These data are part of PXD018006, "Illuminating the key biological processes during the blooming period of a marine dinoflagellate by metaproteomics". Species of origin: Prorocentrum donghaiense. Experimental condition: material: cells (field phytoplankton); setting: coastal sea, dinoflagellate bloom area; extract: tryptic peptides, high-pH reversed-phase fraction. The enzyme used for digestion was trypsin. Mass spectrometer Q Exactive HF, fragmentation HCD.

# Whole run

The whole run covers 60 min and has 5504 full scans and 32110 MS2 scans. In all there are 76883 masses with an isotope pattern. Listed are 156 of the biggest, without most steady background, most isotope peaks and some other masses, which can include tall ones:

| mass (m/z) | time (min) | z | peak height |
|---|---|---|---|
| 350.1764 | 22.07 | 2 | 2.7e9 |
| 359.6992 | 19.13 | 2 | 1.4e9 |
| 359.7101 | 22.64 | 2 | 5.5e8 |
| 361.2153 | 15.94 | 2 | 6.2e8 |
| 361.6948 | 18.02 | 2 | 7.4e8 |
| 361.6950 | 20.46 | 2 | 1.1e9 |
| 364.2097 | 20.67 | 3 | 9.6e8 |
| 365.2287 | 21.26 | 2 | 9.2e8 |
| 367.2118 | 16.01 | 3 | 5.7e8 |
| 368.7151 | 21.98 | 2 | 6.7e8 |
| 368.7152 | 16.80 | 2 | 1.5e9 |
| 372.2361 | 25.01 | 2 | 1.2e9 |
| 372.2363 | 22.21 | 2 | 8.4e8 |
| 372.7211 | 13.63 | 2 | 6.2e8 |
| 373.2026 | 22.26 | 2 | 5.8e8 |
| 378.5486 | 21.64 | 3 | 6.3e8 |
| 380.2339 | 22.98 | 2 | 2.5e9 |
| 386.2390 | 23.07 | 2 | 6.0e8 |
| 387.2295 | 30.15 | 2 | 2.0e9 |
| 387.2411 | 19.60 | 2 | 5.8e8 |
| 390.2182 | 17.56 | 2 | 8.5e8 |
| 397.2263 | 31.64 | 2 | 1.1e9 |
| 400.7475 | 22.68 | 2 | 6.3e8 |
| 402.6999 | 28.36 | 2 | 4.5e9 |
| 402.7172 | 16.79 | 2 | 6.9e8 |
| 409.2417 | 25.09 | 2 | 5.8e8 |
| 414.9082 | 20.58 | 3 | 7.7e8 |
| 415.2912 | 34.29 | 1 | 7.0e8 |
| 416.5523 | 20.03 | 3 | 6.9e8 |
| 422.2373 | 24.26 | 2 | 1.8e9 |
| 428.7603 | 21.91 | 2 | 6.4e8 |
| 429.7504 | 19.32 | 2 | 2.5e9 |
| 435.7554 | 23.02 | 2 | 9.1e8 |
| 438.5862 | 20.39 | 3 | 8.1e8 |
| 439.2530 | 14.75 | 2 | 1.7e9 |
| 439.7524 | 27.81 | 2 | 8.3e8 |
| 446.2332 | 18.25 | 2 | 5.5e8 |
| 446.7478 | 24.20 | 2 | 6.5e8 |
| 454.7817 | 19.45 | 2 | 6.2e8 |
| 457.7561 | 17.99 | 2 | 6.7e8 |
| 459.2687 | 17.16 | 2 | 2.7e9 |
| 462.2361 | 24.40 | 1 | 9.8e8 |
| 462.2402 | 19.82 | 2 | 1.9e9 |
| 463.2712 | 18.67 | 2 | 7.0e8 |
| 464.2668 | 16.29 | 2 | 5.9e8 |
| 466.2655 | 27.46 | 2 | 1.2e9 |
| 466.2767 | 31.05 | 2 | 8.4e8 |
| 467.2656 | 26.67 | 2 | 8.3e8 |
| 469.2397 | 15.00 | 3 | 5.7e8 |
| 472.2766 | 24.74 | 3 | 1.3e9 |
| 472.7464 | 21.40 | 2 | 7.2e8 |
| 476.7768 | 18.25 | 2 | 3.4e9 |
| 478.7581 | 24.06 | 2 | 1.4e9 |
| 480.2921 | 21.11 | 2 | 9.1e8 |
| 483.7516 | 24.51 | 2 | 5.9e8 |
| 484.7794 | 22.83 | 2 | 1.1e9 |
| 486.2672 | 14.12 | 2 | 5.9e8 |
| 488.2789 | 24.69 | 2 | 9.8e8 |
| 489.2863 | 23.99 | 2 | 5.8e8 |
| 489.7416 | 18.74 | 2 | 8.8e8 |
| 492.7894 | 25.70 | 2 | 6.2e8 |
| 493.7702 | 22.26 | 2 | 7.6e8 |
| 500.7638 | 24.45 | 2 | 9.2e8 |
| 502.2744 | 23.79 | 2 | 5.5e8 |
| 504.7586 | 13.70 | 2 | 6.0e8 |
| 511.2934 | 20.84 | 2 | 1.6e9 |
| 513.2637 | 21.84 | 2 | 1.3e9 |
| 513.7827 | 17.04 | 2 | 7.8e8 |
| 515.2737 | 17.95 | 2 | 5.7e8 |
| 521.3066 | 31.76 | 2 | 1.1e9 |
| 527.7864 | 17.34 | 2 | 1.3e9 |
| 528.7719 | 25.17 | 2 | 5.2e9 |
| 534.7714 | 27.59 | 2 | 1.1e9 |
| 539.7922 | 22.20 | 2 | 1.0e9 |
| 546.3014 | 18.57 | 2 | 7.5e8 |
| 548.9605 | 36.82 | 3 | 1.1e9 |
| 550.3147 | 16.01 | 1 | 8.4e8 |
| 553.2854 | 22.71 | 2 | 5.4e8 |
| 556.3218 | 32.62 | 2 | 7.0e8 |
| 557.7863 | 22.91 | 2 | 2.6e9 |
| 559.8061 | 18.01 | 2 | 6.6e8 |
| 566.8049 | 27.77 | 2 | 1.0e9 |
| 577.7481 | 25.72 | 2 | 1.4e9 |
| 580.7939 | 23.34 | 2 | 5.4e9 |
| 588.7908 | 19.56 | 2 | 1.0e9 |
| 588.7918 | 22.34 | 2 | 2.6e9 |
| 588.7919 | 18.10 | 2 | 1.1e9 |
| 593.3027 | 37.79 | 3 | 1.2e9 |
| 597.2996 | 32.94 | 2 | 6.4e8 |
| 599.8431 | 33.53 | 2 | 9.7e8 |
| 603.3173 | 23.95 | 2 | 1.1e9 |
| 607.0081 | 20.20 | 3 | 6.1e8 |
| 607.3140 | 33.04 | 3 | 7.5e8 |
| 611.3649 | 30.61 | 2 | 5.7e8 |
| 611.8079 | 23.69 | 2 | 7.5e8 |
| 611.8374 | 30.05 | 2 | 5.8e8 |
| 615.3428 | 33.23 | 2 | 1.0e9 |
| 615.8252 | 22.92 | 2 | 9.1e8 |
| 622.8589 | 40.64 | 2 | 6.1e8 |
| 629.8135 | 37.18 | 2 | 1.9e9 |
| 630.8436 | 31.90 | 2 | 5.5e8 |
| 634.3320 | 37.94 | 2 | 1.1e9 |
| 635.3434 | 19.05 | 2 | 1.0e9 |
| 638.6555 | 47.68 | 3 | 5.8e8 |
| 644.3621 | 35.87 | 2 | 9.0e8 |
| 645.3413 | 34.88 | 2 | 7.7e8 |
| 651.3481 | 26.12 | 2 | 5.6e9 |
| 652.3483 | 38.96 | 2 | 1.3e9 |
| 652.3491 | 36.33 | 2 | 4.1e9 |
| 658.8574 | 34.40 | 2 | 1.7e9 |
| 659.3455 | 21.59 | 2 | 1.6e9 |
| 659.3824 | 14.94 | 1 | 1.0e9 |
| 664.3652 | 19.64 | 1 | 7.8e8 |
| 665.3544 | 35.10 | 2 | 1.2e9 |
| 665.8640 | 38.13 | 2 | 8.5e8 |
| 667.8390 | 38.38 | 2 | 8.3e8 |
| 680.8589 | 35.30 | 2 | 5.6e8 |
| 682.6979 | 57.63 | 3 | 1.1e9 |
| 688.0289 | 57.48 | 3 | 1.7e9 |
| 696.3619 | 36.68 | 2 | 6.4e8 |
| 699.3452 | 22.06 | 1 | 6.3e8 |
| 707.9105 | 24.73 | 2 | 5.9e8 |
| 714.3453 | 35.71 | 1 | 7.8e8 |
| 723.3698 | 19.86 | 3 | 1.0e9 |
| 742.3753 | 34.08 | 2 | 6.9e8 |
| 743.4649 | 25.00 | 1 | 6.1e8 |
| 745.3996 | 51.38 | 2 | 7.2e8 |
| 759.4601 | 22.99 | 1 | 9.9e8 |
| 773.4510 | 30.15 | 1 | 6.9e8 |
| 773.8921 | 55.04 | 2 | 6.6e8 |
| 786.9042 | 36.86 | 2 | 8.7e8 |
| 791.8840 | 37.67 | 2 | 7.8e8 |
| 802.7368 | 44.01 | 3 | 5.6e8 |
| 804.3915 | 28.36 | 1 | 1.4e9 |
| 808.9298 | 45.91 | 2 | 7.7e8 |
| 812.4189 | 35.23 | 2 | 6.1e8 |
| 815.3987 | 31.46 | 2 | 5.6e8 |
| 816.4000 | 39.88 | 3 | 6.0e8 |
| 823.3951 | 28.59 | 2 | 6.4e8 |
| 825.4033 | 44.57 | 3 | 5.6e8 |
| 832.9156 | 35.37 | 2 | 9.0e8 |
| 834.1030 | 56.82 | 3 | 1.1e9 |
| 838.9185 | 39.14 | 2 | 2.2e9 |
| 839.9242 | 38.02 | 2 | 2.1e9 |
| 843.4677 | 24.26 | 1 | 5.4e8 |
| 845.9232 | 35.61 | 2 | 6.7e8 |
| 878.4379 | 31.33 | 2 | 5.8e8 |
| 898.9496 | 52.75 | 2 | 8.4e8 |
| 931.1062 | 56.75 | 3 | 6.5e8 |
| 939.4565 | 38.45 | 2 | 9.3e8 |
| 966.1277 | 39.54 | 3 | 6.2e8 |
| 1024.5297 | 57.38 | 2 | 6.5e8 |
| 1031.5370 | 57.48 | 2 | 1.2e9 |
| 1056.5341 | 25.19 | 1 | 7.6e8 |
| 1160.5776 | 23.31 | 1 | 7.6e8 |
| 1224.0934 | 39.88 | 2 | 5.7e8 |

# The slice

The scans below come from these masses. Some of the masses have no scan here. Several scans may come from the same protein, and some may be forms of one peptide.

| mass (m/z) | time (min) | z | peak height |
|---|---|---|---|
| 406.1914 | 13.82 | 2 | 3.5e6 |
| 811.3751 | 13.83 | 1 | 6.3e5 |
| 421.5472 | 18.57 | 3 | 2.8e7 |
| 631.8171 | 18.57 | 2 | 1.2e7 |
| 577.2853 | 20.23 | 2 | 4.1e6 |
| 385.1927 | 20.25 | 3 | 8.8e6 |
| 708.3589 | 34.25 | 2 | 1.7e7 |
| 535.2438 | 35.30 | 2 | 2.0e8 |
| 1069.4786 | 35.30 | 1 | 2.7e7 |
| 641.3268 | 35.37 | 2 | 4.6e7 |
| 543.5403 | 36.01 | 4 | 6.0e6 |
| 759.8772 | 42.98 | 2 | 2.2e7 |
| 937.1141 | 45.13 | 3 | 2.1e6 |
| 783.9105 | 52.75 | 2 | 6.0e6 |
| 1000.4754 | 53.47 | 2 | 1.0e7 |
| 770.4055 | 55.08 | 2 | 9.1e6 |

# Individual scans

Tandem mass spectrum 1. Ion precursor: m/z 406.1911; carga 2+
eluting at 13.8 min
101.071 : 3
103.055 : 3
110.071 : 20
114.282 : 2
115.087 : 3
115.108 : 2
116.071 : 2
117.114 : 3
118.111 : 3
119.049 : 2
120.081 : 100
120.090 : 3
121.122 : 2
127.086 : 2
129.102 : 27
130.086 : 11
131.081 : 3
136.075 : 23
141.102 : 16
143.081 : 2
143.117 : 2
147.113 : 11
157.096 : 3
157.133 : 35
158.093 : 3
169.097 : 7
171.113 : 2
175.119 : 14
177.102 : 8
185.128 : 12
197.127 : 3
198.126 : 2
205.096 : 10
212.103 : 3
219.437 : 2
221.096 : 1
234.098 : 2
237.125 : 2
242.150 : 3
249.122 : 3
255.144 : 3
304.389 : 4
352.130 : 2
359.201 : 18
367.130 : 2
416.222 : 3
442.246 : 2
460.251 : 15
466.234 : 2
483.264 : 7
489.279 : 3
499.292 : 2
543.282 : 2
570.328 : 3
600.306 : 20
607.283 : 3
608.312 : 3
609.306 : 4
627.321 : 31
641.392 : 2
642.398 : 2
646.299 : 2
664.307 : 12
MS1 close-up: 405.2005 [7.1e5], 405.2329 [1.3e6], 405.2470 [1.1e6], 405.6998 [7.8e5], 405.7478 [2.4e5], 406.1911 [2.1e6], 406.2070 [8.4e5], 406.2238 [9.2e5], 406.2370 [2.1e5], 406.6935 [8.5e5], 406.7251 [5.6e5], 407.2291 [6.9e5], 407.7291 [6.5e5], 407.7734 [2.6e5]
Best match: FGM(ox)TPSR
Assignment confidence: secure
From: Uncharacterized protein (PCOR1329_LOCUS71602, A0ABN9WXZ5, Prorocentrum cordatum)
Peaks accounted for:
- 120.081: immonium F
- 600.306: y6-64
- 359.201: y3
- 460.251: y4
- 175.119: y1
- 664.307: y6
- 205.096: b2
- 177.102: a2
- 607.283: y5
- 158.093: y1-17
- 352.130: b3
- 646.299: y6-18
- 442.246: y4-18

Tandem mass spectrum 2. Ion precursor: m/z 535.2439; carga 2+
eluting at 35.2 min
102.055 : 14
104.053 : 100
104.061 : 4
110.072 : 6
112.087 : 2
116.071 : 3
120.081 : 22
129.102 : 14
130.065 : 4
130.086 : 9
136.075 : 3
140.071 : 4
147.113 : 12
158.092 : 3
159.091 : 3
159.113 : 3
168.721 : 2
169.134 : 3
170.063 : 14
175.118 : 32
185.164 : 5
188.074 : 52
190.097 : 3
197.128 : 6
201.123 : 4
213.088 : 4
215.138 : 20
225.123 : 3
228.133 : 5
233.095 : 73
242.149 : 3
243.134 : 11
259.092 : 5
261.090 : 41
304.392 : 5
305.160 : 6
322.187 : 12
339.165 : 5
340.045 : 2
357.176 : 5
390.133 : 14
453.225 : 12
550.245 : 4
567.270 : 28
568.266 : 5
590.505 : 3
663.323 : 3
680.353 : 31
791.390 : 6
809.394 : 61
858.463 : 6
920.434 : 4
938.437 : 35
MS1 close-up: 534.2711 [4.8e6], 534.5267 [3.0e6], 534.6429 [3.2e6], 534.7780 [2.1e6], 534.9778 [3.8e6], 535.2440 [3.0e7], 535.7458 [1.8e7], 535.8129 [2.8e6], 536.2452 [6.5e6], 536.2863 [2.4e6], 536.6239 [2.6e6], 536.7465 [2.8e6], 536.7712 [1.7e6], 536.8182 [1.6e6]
Best match: MEELNMFR
Assignment confidence: secure
From: Uncharacterized protein (PCOR1329_LOCUS71602, A0ABN9WXZ5, Prorocentrum cordatum)
Peaks accounted for:
- 104.053: immonium M
- 233.095: a2
- 809.394: y6
- 261.090: b2
- 938.437: y7
- 175.118: y1
- 680.353: y5
- 567.270: y4
- 120.081: immonium F
- 215.138: int(EL-28)
- 102.055: immonium E
- 390.133: b3
- 322.187: y2
- 453.225: y3
- 243.134: int(EL)
- 305.160: y2-17
- 791.390: y6-18
- 259.092: int(EE)
- 357.176: int(ELN)
- 339.165: int(ELN-18)
- 228.133: int(LN)
- 550.245: y4-17
- 920.434: y7-18
- 158.092: y1-17
- 663.323: y5-17
- 225.123: int(EL-18)
- 112.087: immonium R-17

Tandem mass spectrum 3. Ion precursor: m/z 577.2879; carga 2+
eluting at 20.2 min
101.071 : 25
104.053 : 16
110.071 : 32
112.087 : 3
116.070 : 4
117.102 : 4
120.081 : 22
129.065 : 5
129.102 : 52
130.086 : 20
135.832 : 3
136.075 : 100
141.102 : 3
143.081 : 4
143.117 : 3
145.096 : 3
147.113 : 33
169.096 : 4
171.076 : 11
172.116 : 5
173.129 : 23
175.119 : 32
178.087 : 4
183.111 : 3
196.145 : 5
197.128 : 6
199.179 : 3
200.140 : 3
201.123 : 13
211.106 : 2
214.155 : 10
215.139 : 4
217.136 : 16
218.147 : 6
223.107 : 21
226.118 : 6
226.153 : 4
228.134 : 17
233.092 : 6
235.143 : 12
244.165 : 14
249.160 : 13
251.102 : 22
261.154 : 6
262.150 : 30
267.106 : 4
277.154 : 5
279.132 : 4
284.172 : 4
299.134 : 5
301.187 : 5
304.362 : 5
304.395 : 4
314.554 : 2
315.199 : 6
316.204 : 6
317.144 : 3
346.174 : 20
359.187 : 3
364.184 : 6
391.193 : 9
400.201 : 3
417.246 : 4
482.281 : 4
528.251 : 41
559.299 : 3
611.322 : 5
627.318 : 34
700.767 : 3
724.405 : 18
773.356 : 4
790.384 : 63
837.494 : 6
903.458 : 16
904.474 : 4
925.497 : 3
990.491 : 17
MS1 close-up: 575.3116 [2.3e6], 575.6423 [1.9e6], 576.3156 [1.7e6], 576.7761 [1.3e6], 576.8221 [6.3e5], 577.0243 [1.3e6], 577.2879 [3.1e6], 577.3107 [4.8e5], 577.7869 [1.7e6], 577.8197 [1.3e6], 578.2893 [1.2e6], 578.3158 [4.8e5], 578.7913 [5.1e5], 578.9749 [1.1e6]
Best match: YSIYVHESR
Assignment confidence: secure
From: Protein xylosyltransferase (PCOR1329_LOCUS64966, A0ABN9W8D5, Prorocentrum cordatum)
Peaks accounted for:
- 136.075: immonium Y
- 790.384: y6
- 528.251: y4
- 627.318: y5
- 175.119: y1
- 110.071: immonium H
- 262.150: y2
- 173.129: int(SI-28)
- 251.102: b2
- 223.107: a2
- 346.174: b3-18
- 990.491: y8
- 903.458: y7
- 249.160: int(IY-28)
- 201.123: int(SI)
- 391.193: y3
- 364.184: b3
- 233.092: b2-18
- 277.154: int(IY)
- 267.106: int(HE)
- 773.356: y6-17
- 183.111: int(SI-18)
- 112.087: immonium R-17

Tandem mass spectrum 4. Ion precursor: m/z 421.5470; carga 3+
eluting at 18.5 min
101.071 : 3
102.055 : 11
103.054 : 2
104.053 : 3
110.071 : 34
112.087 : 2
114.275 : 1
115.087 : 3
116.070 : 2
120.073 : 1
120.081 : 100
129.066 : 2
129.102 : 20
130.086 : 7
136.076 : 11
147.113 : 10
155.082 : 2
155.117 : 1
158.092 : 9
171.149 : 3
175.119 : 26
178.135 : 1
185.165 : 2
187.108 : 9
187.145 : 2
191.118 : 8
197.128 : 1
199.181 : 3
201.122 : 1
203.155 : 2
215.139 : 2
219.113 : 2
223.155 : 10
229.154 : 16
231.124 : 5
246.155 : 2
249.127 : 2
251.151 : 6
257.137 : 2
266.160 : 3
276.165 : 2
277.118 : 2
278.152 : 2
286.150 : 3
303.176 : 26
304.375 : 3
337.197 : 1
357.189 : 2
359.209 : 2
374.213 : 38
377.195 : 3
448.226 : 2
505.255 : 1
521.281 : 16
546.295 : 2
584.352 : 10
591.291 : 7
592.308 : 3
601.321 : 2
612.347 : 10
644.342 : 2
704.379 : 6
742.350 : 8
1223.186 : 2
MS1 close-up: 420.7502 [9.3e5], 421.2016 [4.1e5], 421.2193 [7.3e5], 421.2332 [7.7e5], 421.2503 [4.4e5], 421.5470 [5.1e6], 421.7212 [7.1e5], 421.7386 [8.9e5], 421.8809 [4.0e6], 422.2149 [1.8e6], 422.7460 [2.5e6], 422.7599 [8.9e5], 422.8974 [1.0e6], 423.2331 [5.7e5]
Best match: KHFEEAFAGAR
Assignment confidence: secure
From: a variant or close relative of Uncharacterized protein (PCOR1329_LOCUS71602, A0ABN9WXZ5, Prorocentrum cordatum)
Peaks accounted for:
- 120.081: immonium F
- 374.213: y4
- 110.071: immonium H
- 303.176: y3
- 175.119: y1
- 521.281: y5
- 102.055: immonium E
- 158.092: y1-17
- 191.118: int(AF-28)
- 742.350: b6
- 266.160: b2
- 286.150: y3-17
- 101.071: int(AG-28)
- 219.113: int(AF)
- 129.066: int(AG)
- 246.155: y2
- 357.189: y4-17
- 112.087: immonium R-17
- 277.118: int(FE)

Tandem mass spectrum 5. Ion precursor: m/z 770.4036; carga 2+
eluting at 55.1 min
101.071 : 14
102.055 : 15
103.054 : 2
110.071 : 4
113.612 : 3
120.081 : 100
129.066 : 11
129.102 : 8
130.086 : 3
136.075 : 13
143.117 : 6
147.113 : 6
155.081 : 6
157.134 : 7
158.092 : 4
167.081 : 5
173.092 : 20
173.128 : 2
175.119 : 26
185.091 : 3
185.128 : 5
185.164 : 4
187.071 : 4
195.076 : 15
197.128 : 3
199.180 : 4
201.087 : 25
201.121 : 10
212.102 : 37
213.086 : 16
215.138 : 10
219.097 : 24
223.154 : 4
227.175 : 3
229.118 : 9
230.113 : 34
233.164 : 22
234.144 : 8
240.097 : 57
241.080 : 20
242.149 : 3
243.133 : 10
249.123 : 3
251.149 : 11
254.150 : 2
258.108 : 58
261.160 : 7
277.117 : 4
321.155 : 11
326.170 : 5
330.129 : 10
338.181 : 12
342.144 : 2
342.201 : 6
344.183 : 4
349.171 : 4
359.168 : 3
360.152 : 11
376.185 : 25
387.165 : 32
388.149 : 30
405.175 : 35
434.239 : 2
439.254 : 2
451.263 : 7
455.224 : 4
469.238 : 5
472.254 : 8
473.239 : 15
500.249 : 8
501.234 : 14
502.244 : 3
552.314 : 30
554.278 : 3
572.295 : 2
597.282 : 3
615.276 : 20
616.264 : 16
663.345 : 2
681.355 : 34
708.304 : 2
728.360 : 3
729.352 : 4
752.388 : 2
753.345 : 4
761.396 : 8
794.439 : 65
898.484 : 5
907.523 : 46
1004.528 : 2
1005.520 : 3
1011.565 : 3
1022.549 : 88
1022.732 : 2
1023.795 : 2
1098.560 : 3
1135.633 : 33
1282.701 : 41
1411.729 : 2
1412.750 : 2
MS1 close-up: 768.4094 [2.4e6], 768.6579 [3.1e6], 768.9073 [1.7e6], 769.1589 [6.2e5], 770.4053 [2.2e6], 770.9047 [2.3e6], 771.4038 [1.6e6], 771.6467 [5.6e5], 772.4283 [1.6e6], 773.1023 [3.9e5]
Best match: QEFIDILETIYR
Assignment confidence: secure
From: Thioredoxin-like protein 4A (PCOR1329_LOCUS71494, A0ABN9X185, Prorocentrum cordatum)
Peaks accounted for:
- 120.081: immonium F
- 1022.549: y8
- 794.439: y6
- 258.108: b2
- 240.097: b2-18
- 907.523: y7
- 1282.701: y10
- 405.175: b3
- 230.113: a2
- 681.355: y5
- 1135.633: y9
- 387.165: b3-18
- 552.314: y4
- 388.149: b3-17
- 175.119: y1
- 376.185: int(FID)
- 233.164: int(FI-28)
- 241.080: b2-17
- 615.276: b5-18
- 616.264: b5-17
- 102.055: immonium E
- 501.234: b4-17
- 101.071: a1
- 136.075: immonium Y
- 338.181: y2
- 321.155: y2-17
- 243.133: int(LE)
- 201.121: int(ID-28)
- 215.138: int(TI)
- 229.118: int(ID)
- 500.249: b4-18
- 761.396: precursor-18^2+
- 451.263: y3
- 261.160: int(FI)
- 342.201: int(IDI)
- 326.170: int(LET-18)
- 277.117: int(EF)
- 344.183: int(LET)
- 158.092: y1-17
- 199.180: int(IL-28)
- 728.360: b6-18
- 197.128: int(TI-18)
- 227.175: int(IL)
- 249.123: int(EF-28)
- 1005.520: y8-17
- 663.345: y5-18
- 434.239: y3-17

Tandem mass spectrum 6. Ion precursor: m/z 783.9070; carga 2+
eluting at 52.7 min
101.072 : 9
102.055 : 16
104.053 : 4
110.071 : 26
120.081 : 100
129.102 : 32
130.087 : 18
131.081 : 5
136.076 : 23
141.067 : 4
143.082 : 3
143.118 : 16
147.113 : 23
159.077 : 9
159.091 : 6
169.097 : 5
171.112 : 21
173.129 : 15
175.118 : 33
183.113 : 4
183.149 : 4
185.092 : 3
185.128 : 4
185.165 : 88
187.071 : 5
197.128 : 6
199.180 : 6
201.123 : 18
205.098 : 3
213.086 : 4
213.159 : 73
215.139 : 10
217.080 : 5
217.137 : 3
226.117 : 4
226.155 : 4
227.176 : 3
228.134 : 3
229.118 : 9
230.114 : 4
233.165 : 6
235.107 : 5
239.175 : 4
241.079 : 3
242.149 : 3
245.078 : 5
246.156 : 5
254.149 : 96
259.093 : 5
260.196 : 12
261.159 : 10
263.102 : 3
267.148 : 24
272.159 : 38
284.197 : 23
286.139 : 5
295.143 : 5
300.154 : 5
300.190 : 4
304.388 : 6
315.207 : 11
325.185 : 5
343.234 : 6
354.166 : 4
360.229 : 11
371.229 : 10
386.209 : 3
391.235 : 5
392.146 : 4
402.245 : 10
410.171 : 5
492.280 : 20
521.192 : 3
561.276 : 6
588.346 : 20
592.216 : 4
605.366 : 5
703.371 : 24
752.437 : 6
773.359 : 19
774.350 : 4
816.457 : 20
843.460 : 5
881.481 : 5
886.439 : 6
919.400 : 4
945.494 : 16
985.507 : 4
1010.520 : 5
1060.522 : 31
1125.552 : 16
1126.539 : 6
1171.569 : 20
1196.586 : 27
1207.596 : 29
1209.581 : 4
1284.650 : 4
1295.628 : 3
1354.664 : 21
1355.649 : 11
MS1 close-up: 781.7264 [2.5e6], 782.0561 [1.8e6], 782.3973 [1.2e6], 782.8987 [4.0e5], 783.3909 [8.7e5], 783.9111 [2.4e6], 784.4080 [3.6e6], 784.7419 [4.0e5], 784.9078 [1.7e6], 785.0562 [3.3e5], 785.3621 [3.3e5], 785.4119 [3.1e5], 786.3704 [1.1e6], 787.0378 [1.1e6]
Best match: VLFFDELDSVGVAR
Assignment confidence: secure
From: a variant or close relative of Uncharacterized protein (PCOR1329_LOCUS71602, A0ABN9WXZ5, Prorocentrum cordatum)
Peaks accounted for:
- 120.081: immonium F
- 185.165: a2
- 213.159: b2
- 175.118: y1
- 1060.522: y10
- 1207.596: y11
- 703.371: y7
- 1354.664: y12
- 816.457: y8
- 588.346: y6
- 102.055: immonium E
- 945.494: y9
- 360.229: b3
- 402.245: y4
- 410.171: int(FFD)
- 246.156: y2
- 392.146: int(FDE)
- 228.134: int(GVA)

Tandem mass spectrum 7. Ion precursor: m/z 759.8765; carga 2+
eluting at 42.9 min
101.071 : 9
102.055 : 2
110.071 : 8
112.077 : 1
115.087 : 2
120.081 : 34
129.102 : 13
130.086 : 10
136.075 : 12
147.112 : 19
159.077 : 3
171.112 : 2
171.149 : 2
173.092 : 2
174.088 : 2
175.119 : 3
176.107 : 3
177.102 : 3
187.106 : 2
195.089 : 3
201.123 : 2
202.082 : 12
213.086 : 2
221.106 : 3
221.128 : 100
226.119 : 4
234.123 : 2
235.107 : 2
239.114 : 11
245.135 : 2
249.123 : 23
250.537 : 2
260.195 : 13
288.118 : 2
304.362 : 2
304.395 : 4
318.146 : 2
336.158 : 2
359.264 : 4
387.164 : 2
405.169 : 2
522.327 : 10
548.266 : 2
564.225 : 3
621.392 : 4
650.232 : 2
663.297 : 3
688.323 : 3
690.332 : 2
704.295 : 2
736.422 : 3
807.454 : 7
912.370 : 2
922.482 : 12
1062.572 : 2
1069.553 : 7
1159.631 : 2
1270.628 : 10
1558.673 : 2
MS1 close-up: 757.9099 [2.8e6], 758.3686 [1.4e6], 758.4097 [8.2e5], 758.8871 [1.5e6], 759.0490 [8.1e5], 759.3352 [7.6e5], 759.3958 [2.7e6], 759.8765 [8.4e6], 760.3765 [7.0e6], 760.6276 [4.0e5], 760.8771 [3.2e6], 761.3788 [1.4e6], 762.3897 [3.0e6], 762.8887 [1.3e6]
Best match: TFSNFDADVYVLK
Assignment confidence: secure
From: Elongation factor Tu (PCOR1329_LOCUS12510, A0ABN9QQC6, Prorocentrum cordatum)
Peaks accounted for:
- 221.128: a2
- 120.081: immonium F
- 249.123: b2
- 147.112: y1
- 129.102: y1-18
- 260.195: y2
- 922.482: y8
- 136.075: immonium Y
- 202.082: int(SN)
- 130.086: y1-17
- 522.327: y4
- 1270.628: y11
- 807.454: y7
- 1069.553: y9
- 621.392: y5
- 359.264: y3
- 736.422: y6
- 235.107: int(FS)
- 318.146: b3-18
- 174.088: int(SN-28)
- 336.158: b3

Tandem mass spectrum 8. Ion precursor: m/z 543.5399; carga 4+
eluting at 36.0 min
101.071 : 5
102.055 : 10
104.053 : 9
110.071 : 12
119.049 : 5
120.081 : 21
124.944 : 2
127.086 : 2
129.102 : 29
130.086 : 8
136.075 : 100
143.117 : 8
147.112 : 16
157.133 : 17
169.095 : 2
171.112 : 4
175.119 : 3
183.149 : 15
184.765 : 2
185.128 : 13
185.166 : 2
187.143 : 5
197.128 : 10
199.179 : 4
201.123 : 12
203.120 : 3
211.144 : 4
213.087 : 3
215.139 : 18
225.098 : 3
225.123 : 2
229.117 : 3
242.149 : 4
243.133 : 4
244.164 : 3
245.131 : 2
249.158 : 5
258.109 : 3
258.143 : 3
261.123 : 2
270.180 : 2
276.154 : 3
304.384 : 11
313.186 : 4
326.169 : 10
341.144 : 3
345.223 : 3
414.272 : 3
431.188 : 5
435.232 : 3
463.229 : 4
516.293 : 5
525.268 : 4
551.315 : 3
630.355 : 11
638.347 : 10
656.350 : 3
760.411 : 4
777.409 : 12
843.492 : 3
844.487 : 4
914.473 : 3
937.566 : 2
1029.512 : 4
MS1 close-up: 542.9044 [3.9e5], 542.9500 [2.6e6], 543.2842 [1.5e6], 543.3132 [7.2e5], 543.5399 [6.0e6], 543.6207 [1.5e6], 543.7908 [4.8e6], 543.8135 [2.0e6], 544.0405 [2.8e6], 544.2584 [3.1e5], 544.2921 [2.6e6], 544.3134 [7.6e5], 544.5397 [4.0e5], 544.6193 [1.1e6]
Best match: ALQETILYPIDHPEKFEK
Assignment confidence: secure
From: Uncharacterized protein (PCOR1329_LOCUS71602, A0ABN9WXZ5, Prorocentrum cordatum)
Peaks accounted for:
- 136.075: immonium Y
- 129.102: y1-18
- 120.081: immonium F
- 215.139: int(TI)
- 157.133: a2
- 147.112: y1
- 183.149: int(PI-28)
- 185.128: b2
- 777.409: y6
- 110.071: immonium H
- 201.123: int(ID-28)
- 102.055: immonium E
- 638.347: b6-18
- 326.169: int(PID)
- 197.128: int(TI-18)
- 130.086: y1-17
- 101.071: immonium Q
- 187.143: int(TI-28)
- 242.149: int(LQ)
- 313.186: b3
- 211.144: int(PI)
- 525.268: b5-18
- 463.229: int(PIDH)
- 551.315: y4
- 276.154: y2
- 914.473: y7
- 258.143: y2-18
- 258.109: int(QE)
- 229.117: int(ID)
- 261.123: int(YP)

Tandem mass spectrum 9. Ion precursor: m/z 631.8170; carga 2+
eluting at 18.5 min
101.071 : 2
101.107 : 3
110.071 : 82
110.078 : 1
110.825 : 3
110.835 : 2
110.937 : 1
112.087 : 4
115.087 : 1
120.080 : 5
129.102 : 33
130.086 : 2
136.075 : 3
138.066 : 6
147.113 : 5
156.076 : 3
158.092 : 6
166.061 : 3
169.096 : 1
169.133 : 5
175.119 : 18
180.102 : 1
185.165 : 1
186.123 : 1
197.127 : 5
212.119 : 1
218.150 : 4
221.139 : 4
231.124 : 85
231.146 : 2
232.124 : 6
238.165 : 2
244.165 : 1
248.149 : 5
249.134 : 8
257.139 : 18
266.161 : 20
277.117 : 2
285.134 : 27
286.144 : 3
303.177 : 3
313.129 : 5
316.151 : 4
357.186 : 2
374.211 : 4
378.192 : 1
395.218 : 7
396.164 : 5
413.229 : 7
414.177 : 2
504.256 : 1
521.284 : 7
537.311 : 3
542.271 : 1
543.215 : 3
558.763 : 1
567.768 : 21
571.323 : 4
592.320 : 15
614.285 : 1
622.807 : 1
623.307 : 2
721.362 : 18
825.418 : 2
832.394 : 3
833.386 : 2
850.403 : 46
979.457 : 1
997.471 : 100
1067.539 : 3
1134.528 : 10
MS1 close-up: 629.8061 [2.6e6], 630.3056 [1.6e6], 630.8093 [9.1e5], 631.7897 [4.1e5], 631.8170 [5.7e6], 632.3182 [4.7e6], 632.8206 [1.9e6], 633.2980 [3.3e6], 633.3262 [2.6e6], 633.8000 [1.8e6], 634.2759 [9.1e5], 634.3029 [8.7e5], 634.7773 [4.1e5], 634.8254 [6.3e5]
The same neutral mass as scan 4, at another charge and at about the same time. The peaks in common include scan 4's b2, y1, y3, y4 and y5.
Best match: KHFEEAFAGAR
Assignment confidence: secure
From: a variant or close relative of Uncharacterized protein (PCOR1329_LOCUS71602, A0ABN9WXZ5, Prorocentrum cordatum)
Peaks accounted for:
- 997.471: y9
- 110.071: immonium H
- 850.403: y8
- 285.134: int(HF)
- 567.768: y10^2+
- 266.161: b2
- 721.362: y7
- 257.139: int(HF-28)
- 175.119: y1
- 592.320: y6
- 1134.528: y10
- 249.134: b2-17
- 395.218: b3-18
- 413.229: b3
- 521.284: y5
- 158.092: y1-17
- 120.080: immonium F
- 248.149: b2-18
- 396.164: int(HFE-18)
- 374.211: y4
- 112.087: immonium R-17
- 832.394: y8-18
- 303.177: y3
- 101.107: a1
- 543.215: int(HFEE)
- 277.117: int(FE)
- 623.307: precursor-17^2+
- 357.186: y4-17
- 238.165: a2
- 414.177: int(HFE)
- 622.807: precursor-18^2+
- 558.763: y10-18^2+
- 979.457: y9-18
- 542.271: b4
- 504.256: y5-17

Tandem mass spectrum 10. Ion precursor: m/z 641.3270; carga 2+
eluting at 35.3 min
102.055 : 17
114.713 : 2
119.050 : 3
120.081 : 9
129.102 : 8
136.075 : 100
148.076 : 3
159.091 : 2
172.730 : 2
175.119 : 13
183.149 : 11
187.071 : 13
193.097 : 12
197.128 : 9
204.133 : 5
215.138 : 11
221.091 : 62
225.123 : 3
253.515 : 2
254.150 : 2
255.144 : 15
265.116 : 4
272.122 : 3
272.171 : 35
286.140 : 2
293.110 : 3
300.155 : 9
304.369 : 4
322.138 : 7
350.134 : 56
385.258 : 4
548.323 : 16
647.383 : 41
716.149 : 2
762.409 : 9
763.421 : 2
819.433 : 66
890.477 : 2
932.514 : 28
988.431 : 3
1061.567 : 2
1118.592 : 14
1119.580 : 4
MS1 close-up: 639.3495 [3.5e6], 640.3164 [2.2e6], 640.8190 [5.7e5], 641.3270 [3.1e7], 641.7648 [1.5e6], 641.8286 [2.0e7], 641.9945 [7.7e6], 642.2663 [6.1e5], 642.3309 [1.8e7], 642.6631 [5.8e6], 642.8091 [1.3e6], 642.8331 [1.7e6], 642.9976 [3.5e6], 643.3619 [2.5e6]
Best match: YGEIGDVYIPR
Assignment confidence: secure
From: RRM domain-containing protein (PCOR1329_LOCUS78484, A0ABN9XSA8, Prorocentrum cordatum)
Peaks accounted for:
- 136.075: immonium Y
- 819.433: y7
- 221.091: b2
- 350.134: b3
- 647.383: y5
- 272.171: y2
- 932.514: y8
- 102.055: immonium E
- 548.323: y4
- 255.144: y2-17
- 1118.592: y10
- 175.119: y1
- 187.071: int(GE)
- 193.097: a2
- 762.409: y6
- 300.155: int(GEI)
- 322.138: a3
- 385.258: y3
- 272.122: int(GDV)
- 1061.567: y9
- 286.140: int(IGD)

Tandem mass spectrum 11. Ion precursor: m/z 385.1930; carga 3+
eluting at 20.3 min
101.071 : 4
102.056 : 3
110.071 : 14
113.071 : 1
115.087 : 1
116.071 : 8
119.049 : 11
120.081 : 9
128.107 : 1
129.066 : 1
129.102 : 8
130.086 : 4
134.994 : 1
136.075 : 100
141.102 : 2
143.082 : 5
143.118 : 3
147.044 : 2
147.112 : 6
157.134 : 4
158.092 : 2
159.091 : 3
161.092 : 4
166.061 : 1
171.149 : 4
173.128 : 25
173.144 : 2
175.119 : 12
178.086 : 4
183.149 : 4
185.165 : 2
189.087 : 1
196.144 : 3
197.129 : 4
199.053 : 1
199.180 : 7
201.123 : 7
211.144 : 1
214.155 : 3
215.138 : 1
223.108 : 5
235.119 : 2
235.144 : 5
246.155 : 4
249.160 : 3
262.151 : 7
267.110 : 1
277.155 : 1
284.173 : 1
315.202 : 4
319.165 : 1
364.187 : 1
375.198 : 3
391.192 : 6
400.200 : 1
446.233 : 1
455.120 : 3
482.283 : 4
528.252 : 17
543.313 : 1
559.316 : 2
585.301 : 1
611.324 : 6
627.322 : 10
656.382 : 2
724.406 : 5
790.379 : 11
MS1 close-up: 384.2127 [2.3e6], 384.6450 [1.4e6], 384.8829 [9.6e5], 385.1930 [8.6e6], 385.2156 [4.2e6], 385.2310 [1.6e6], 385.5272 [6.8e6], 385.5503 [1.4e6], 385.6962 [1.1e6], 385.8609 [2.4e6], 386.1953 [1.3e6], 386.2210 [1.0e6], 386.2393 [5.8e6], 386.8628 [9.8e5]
Same neutral mass as scan 3, in a different charge state and at about the same time. The peaks in common include that scan's b3, y1, y2, y3, y4, y5 and y6.
Best match: YSIYVHESR
Assignment confidence: secure
From: Protein xylosyltransferase (PCOR1329_LOCUS64966, A0ABN9W8D5, Prorocentrum cordatum)
Peaks accounted for:
- 136.075: immonium Y
- 173.128: int(SI-28)
- 528.252: y4
- 110.071: immonium H
- 175.119: y1
- 790.379: y6
- 627.322: y5
- 262.151: y2
- 201.123: int(SI)
- 391.192: y3
- 223.108: a2
- 102.056: immonium E
- 249.160: int(IY-28)
- 158.092: y1-17
- 364.187: b3
- 277.155: int(IY)
- 267.110: int(HE)
- 400.200: int(YVH)

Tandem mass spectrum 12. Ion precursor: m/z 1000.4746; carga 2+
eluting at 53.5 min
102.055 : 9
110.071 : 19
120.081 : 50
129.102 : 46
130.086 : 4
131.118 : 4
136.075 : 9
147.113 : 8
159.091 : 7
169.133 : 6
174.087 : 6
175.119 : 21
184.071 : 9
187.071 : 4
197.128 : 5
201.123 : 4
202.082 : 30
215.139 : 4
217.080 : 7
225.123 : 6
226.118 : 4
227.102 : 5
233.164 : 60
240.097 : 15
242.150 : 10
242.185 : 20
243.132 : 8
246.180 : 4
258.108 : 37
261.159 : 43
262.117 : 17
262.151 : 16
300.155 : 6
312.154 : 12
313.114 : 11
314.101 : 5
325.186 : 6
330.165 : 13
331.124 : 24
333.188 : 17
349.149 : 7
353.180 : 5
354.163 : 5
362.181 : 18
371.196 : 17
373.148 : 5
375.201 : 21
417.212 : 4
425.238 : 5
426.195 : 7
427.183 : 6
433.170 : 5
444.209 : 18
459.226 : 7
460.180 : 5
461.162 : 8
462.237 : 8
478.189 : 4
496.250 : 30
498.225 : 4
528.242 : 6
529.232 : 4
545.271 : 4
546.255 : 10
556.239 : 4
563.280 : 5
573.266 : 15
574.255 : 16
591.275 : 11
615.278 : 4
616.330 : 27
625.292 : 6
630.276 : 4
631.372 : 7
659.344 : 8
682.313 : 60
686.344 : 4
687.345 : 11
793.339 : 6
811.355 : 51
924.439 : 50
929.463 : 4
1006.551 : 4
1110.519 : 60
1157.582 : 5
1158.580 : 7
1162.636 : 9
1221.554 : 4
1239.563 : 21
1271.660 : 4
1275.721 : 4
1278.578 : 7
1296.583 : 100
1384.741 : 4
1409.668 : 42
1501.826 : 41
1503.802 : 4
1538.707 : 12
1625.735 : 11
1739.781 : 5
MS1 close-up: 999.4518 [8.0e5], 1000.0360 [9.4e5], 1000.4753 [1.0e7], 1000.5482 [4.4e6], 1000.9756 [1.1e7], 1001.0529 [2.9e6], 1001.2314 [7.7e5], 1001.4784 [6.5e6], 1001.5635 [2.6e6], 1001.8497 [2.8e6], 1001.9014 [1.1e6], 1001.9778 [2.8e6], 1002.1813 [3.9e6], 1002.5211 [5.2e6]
Best match: LFNSELGEWLEGEYASR
Assignment confidence: secure
From: monodehydroascorbate reductase (NADH) (PCOR1329_LOCUS40689, A0ABN9TPG0, Prorocentrum cordatum)
Peaks accounted for:
- 1296.583: y11
- 1110.519: y9
- 682.313: y6
- 233.164: a2
- 811.355: y7
- 120.081: immonium F
- 924.439: y8
- 261.159: b2
- 1409.668: y12
- 496.250: y4
- 202.082: int(NS)
- 331.124: int(NSE)
- 1239.563: y10
- 175.119: y1
- 375.201: b3
- 444.209: int(NSEL)
- 333.188: y3
- 262.117: int(FN)
- 262.151: y2
- 574.255: b5-17
- 573.266: b5-18
- 330.165: int(SEL)
- 312.154: int(SEL-18)
- 1538.707: y13
- 591.275: b5
- 313.114: int(NSE-18)
- 1625.735: y14
- 102.055: immonium E
- 136.075: immonium Y
- 184.071: int(NS-18)
- 243.132: int(EL)
- 462.237: b4
- 217.080: int(SE)
- 1278.578: y11-18
- 159.091: immonium W
- 349.149: int(FNS)
- 174.087: int(NS-28)
- 625.292: y5
- 225.123: int(EL-18)
- 793.339: y7-18
- 300.155: int(ELG)
- 373.148: int(GEW)
- 1739.781: y15
- 563.280: a5
- 187.071: int(GE)
- 478.189: int(FNSE)
- 215.139: int(EL-28)
- 686.344: b6-18
- 1221.554: y10-18

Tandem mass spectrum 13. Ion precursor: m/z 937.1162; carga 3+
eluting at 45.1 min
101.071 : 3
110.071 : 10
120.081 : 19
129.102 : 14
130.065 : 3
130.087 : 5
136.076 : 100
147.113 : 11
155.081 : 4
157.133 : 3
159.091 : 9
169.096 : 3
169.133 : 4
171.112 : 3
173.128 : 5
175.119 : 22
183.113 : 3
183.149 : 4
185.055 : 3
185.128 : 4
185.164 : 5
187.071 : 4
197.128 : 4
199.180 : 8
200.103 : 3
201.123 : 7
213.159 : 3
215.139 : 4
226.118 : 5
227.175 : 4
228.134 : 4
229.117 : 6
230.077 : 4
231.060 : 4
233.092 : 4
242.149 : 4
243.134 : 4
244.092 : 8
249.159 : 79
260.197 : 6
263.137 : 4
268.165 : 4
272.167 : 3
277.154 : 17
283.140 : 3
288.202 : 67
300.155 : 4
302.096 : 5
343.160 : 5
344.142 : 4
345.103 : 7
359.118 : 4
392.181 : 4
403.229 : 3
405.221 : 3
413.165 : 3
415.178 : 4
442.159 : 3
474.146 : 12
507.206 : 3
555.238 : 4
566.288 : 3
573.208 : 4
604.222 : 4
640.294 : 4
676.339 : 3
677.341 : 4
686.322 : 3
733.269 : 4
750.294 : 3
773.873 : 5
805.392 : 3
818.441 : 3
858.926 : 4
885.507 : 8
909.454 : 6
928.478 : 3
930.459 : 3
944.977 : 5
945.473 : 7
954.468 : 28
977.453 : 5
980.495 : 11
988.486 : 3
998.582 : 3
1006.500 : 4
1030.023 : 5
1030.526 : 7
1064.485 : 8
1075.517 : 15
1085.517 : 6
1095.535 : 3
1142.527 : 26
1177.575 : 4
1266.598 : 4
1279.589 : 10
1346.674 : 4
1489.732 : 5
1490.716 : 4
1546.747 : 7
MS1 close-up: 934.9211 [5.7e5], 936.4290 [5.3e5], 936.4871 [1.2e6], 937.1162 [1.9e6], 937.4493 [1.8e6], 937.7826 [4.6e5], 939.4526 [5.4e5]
Best match: YLN(deam)DNEVAATGLGPLHGMPQYYDLR at M+1
Assignment confidence: probable
From: Mitochondrial-processing peptidase subunit beta (PCOR1329_LOCUS14155, A0ABN9T019, Prorocentrum cordatum)
Peaks accounted for:
- 136.076: immonium Y
- 249.159: a2
- 288.202: y2
- 954.468: y7
- 1142.527: y9
- 175.119: y1
- 277.154: b2
- 474.146: int(N(deam)DNE)
- 980.495: y18^2+
- 110.071: immonium H
- 1279.589: y10
- 244.092: int(NE)
- 1546.747: y13
- 945.473: y17^2+ M+1
- 345.103: int(N(deam)DN)
- 201.123: int(LN(deam)-28)
- 1030.526: y19^2+ M+1
- 229.117: int(LN(deam))
- 909.454: y16^2+
- 1085.517: y8
- 226.118: int(PQ)
- 944.977: y17^2+
- 343.160: int(NEV)
- 1489.732: y12
- 1030.023: y19^2+
- 773.873: y13^2+
- 242.149: int(VAA)
- 392.181: b3
- 604.222: b5-17
- 344.142: int(LN(deam)D)
- 733.269: b6-17
- 858.926: y15^2+
- 359.118: int(DNE)
- 640.294: y10^2+
- 155.081: int(GP)
- 300.155: int(EVA)
- 231.060: int(N(deam)D)
- 1266.598: y23^2+
- 230.077: int(DN)
- 228.134: int(GLG)
- 268.165: int(LGP)
- 507.206: b4
- 403.229: y3
- 566.288: y4
- 101.071: immonium Q
- 442.159: int(YYD)
- 171.112: int(VA)
- 750.294: b6

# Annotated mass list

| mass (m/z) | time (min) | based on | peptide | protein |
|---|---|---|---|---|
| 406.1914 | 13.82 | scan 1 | FGM(ox)TPSR | Uncharacterized protein (A0ABN9WXZ5) |
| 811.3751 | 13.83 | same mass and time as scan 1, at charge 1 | FGM(ox)TPSR | Uncharacterized protein (A0ABN9WXZ5) |
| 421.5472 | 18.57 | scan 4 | KHFEEAFAGAR | a variant or close relative of Uncharacterized protein (A0ABN9WXZ5) |
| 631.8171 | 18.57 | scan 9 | KHFEEAFAGAR | a variant or close relative of Uncharacterized protein (A0ABN9WXZ5) |
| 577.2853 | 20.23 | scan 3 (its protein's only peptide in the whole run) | YSIYVHESR | Protein xylosyltransferase (A0ABN9W8D5) (rests on one peptide) |
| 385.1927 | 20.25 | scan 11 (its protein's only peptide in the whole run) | YSIYVHESR | Protein xylosyltransferase (A0ABN9W8D5) (rests on one peptide) |
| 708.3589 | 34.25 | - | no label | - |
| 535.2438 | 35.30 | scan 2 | MEELNMFR | Uncharacterized protein (A0ABN9WXZ5) |
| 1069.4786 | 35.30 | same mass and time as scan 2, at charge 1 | MEELNMFR | Uncharacterized protein (A0ABN9WXZ5) |
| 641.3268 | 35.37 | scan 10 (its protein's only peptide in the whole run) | YGEIGDVYIPR | RRM domain-containing protein (A0ABN9XSA8) (rests on one peptide) |
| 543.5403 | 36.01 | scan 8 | ALQETILYPIDHPEKFEK | Uncharacterized protein (A0ABN9WXZ5) |
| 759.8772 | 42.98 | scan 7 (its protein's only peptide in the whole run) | TFSNFDADVYVLK | Elongation factor Tu (A0ABN9QQC6) (rests on one peptide) |
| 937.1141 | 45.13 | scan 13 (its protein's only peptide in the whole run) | YLN(deam)DNEVAATGLGPLHGMPQYYDLR at M+1 | Mitochondrial-processing peptidase subunit beta (A0ABN9T019) (rests on one peptide) |
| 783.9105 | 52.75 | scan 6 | VLFFDELDSVGVAR | a variant or close relative of Uncharacterized protein (A0ABN9WXZ5) |
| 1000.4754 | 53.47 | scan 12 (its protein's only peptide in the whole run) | LFNSELGEWLEGEYASR | monodehydroascorbate reductase (NADH) (A0ABN9TPG0) (rests on one peptide) |
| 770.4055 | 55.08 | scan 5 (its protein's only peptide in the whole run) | QEFIDILETIYR | Thioredoxin-like protein 4A (A0ABN9X185) (rests on one peptide) |

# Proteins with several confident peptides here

- Scans 1, 2, 4, 6, 8 and 9: 5 peptides of Uncharacterized protein (PCOR1329_LOCUS71602, A0ABN9WXZ5, Prorocentrum cordatum) or of its close relatives.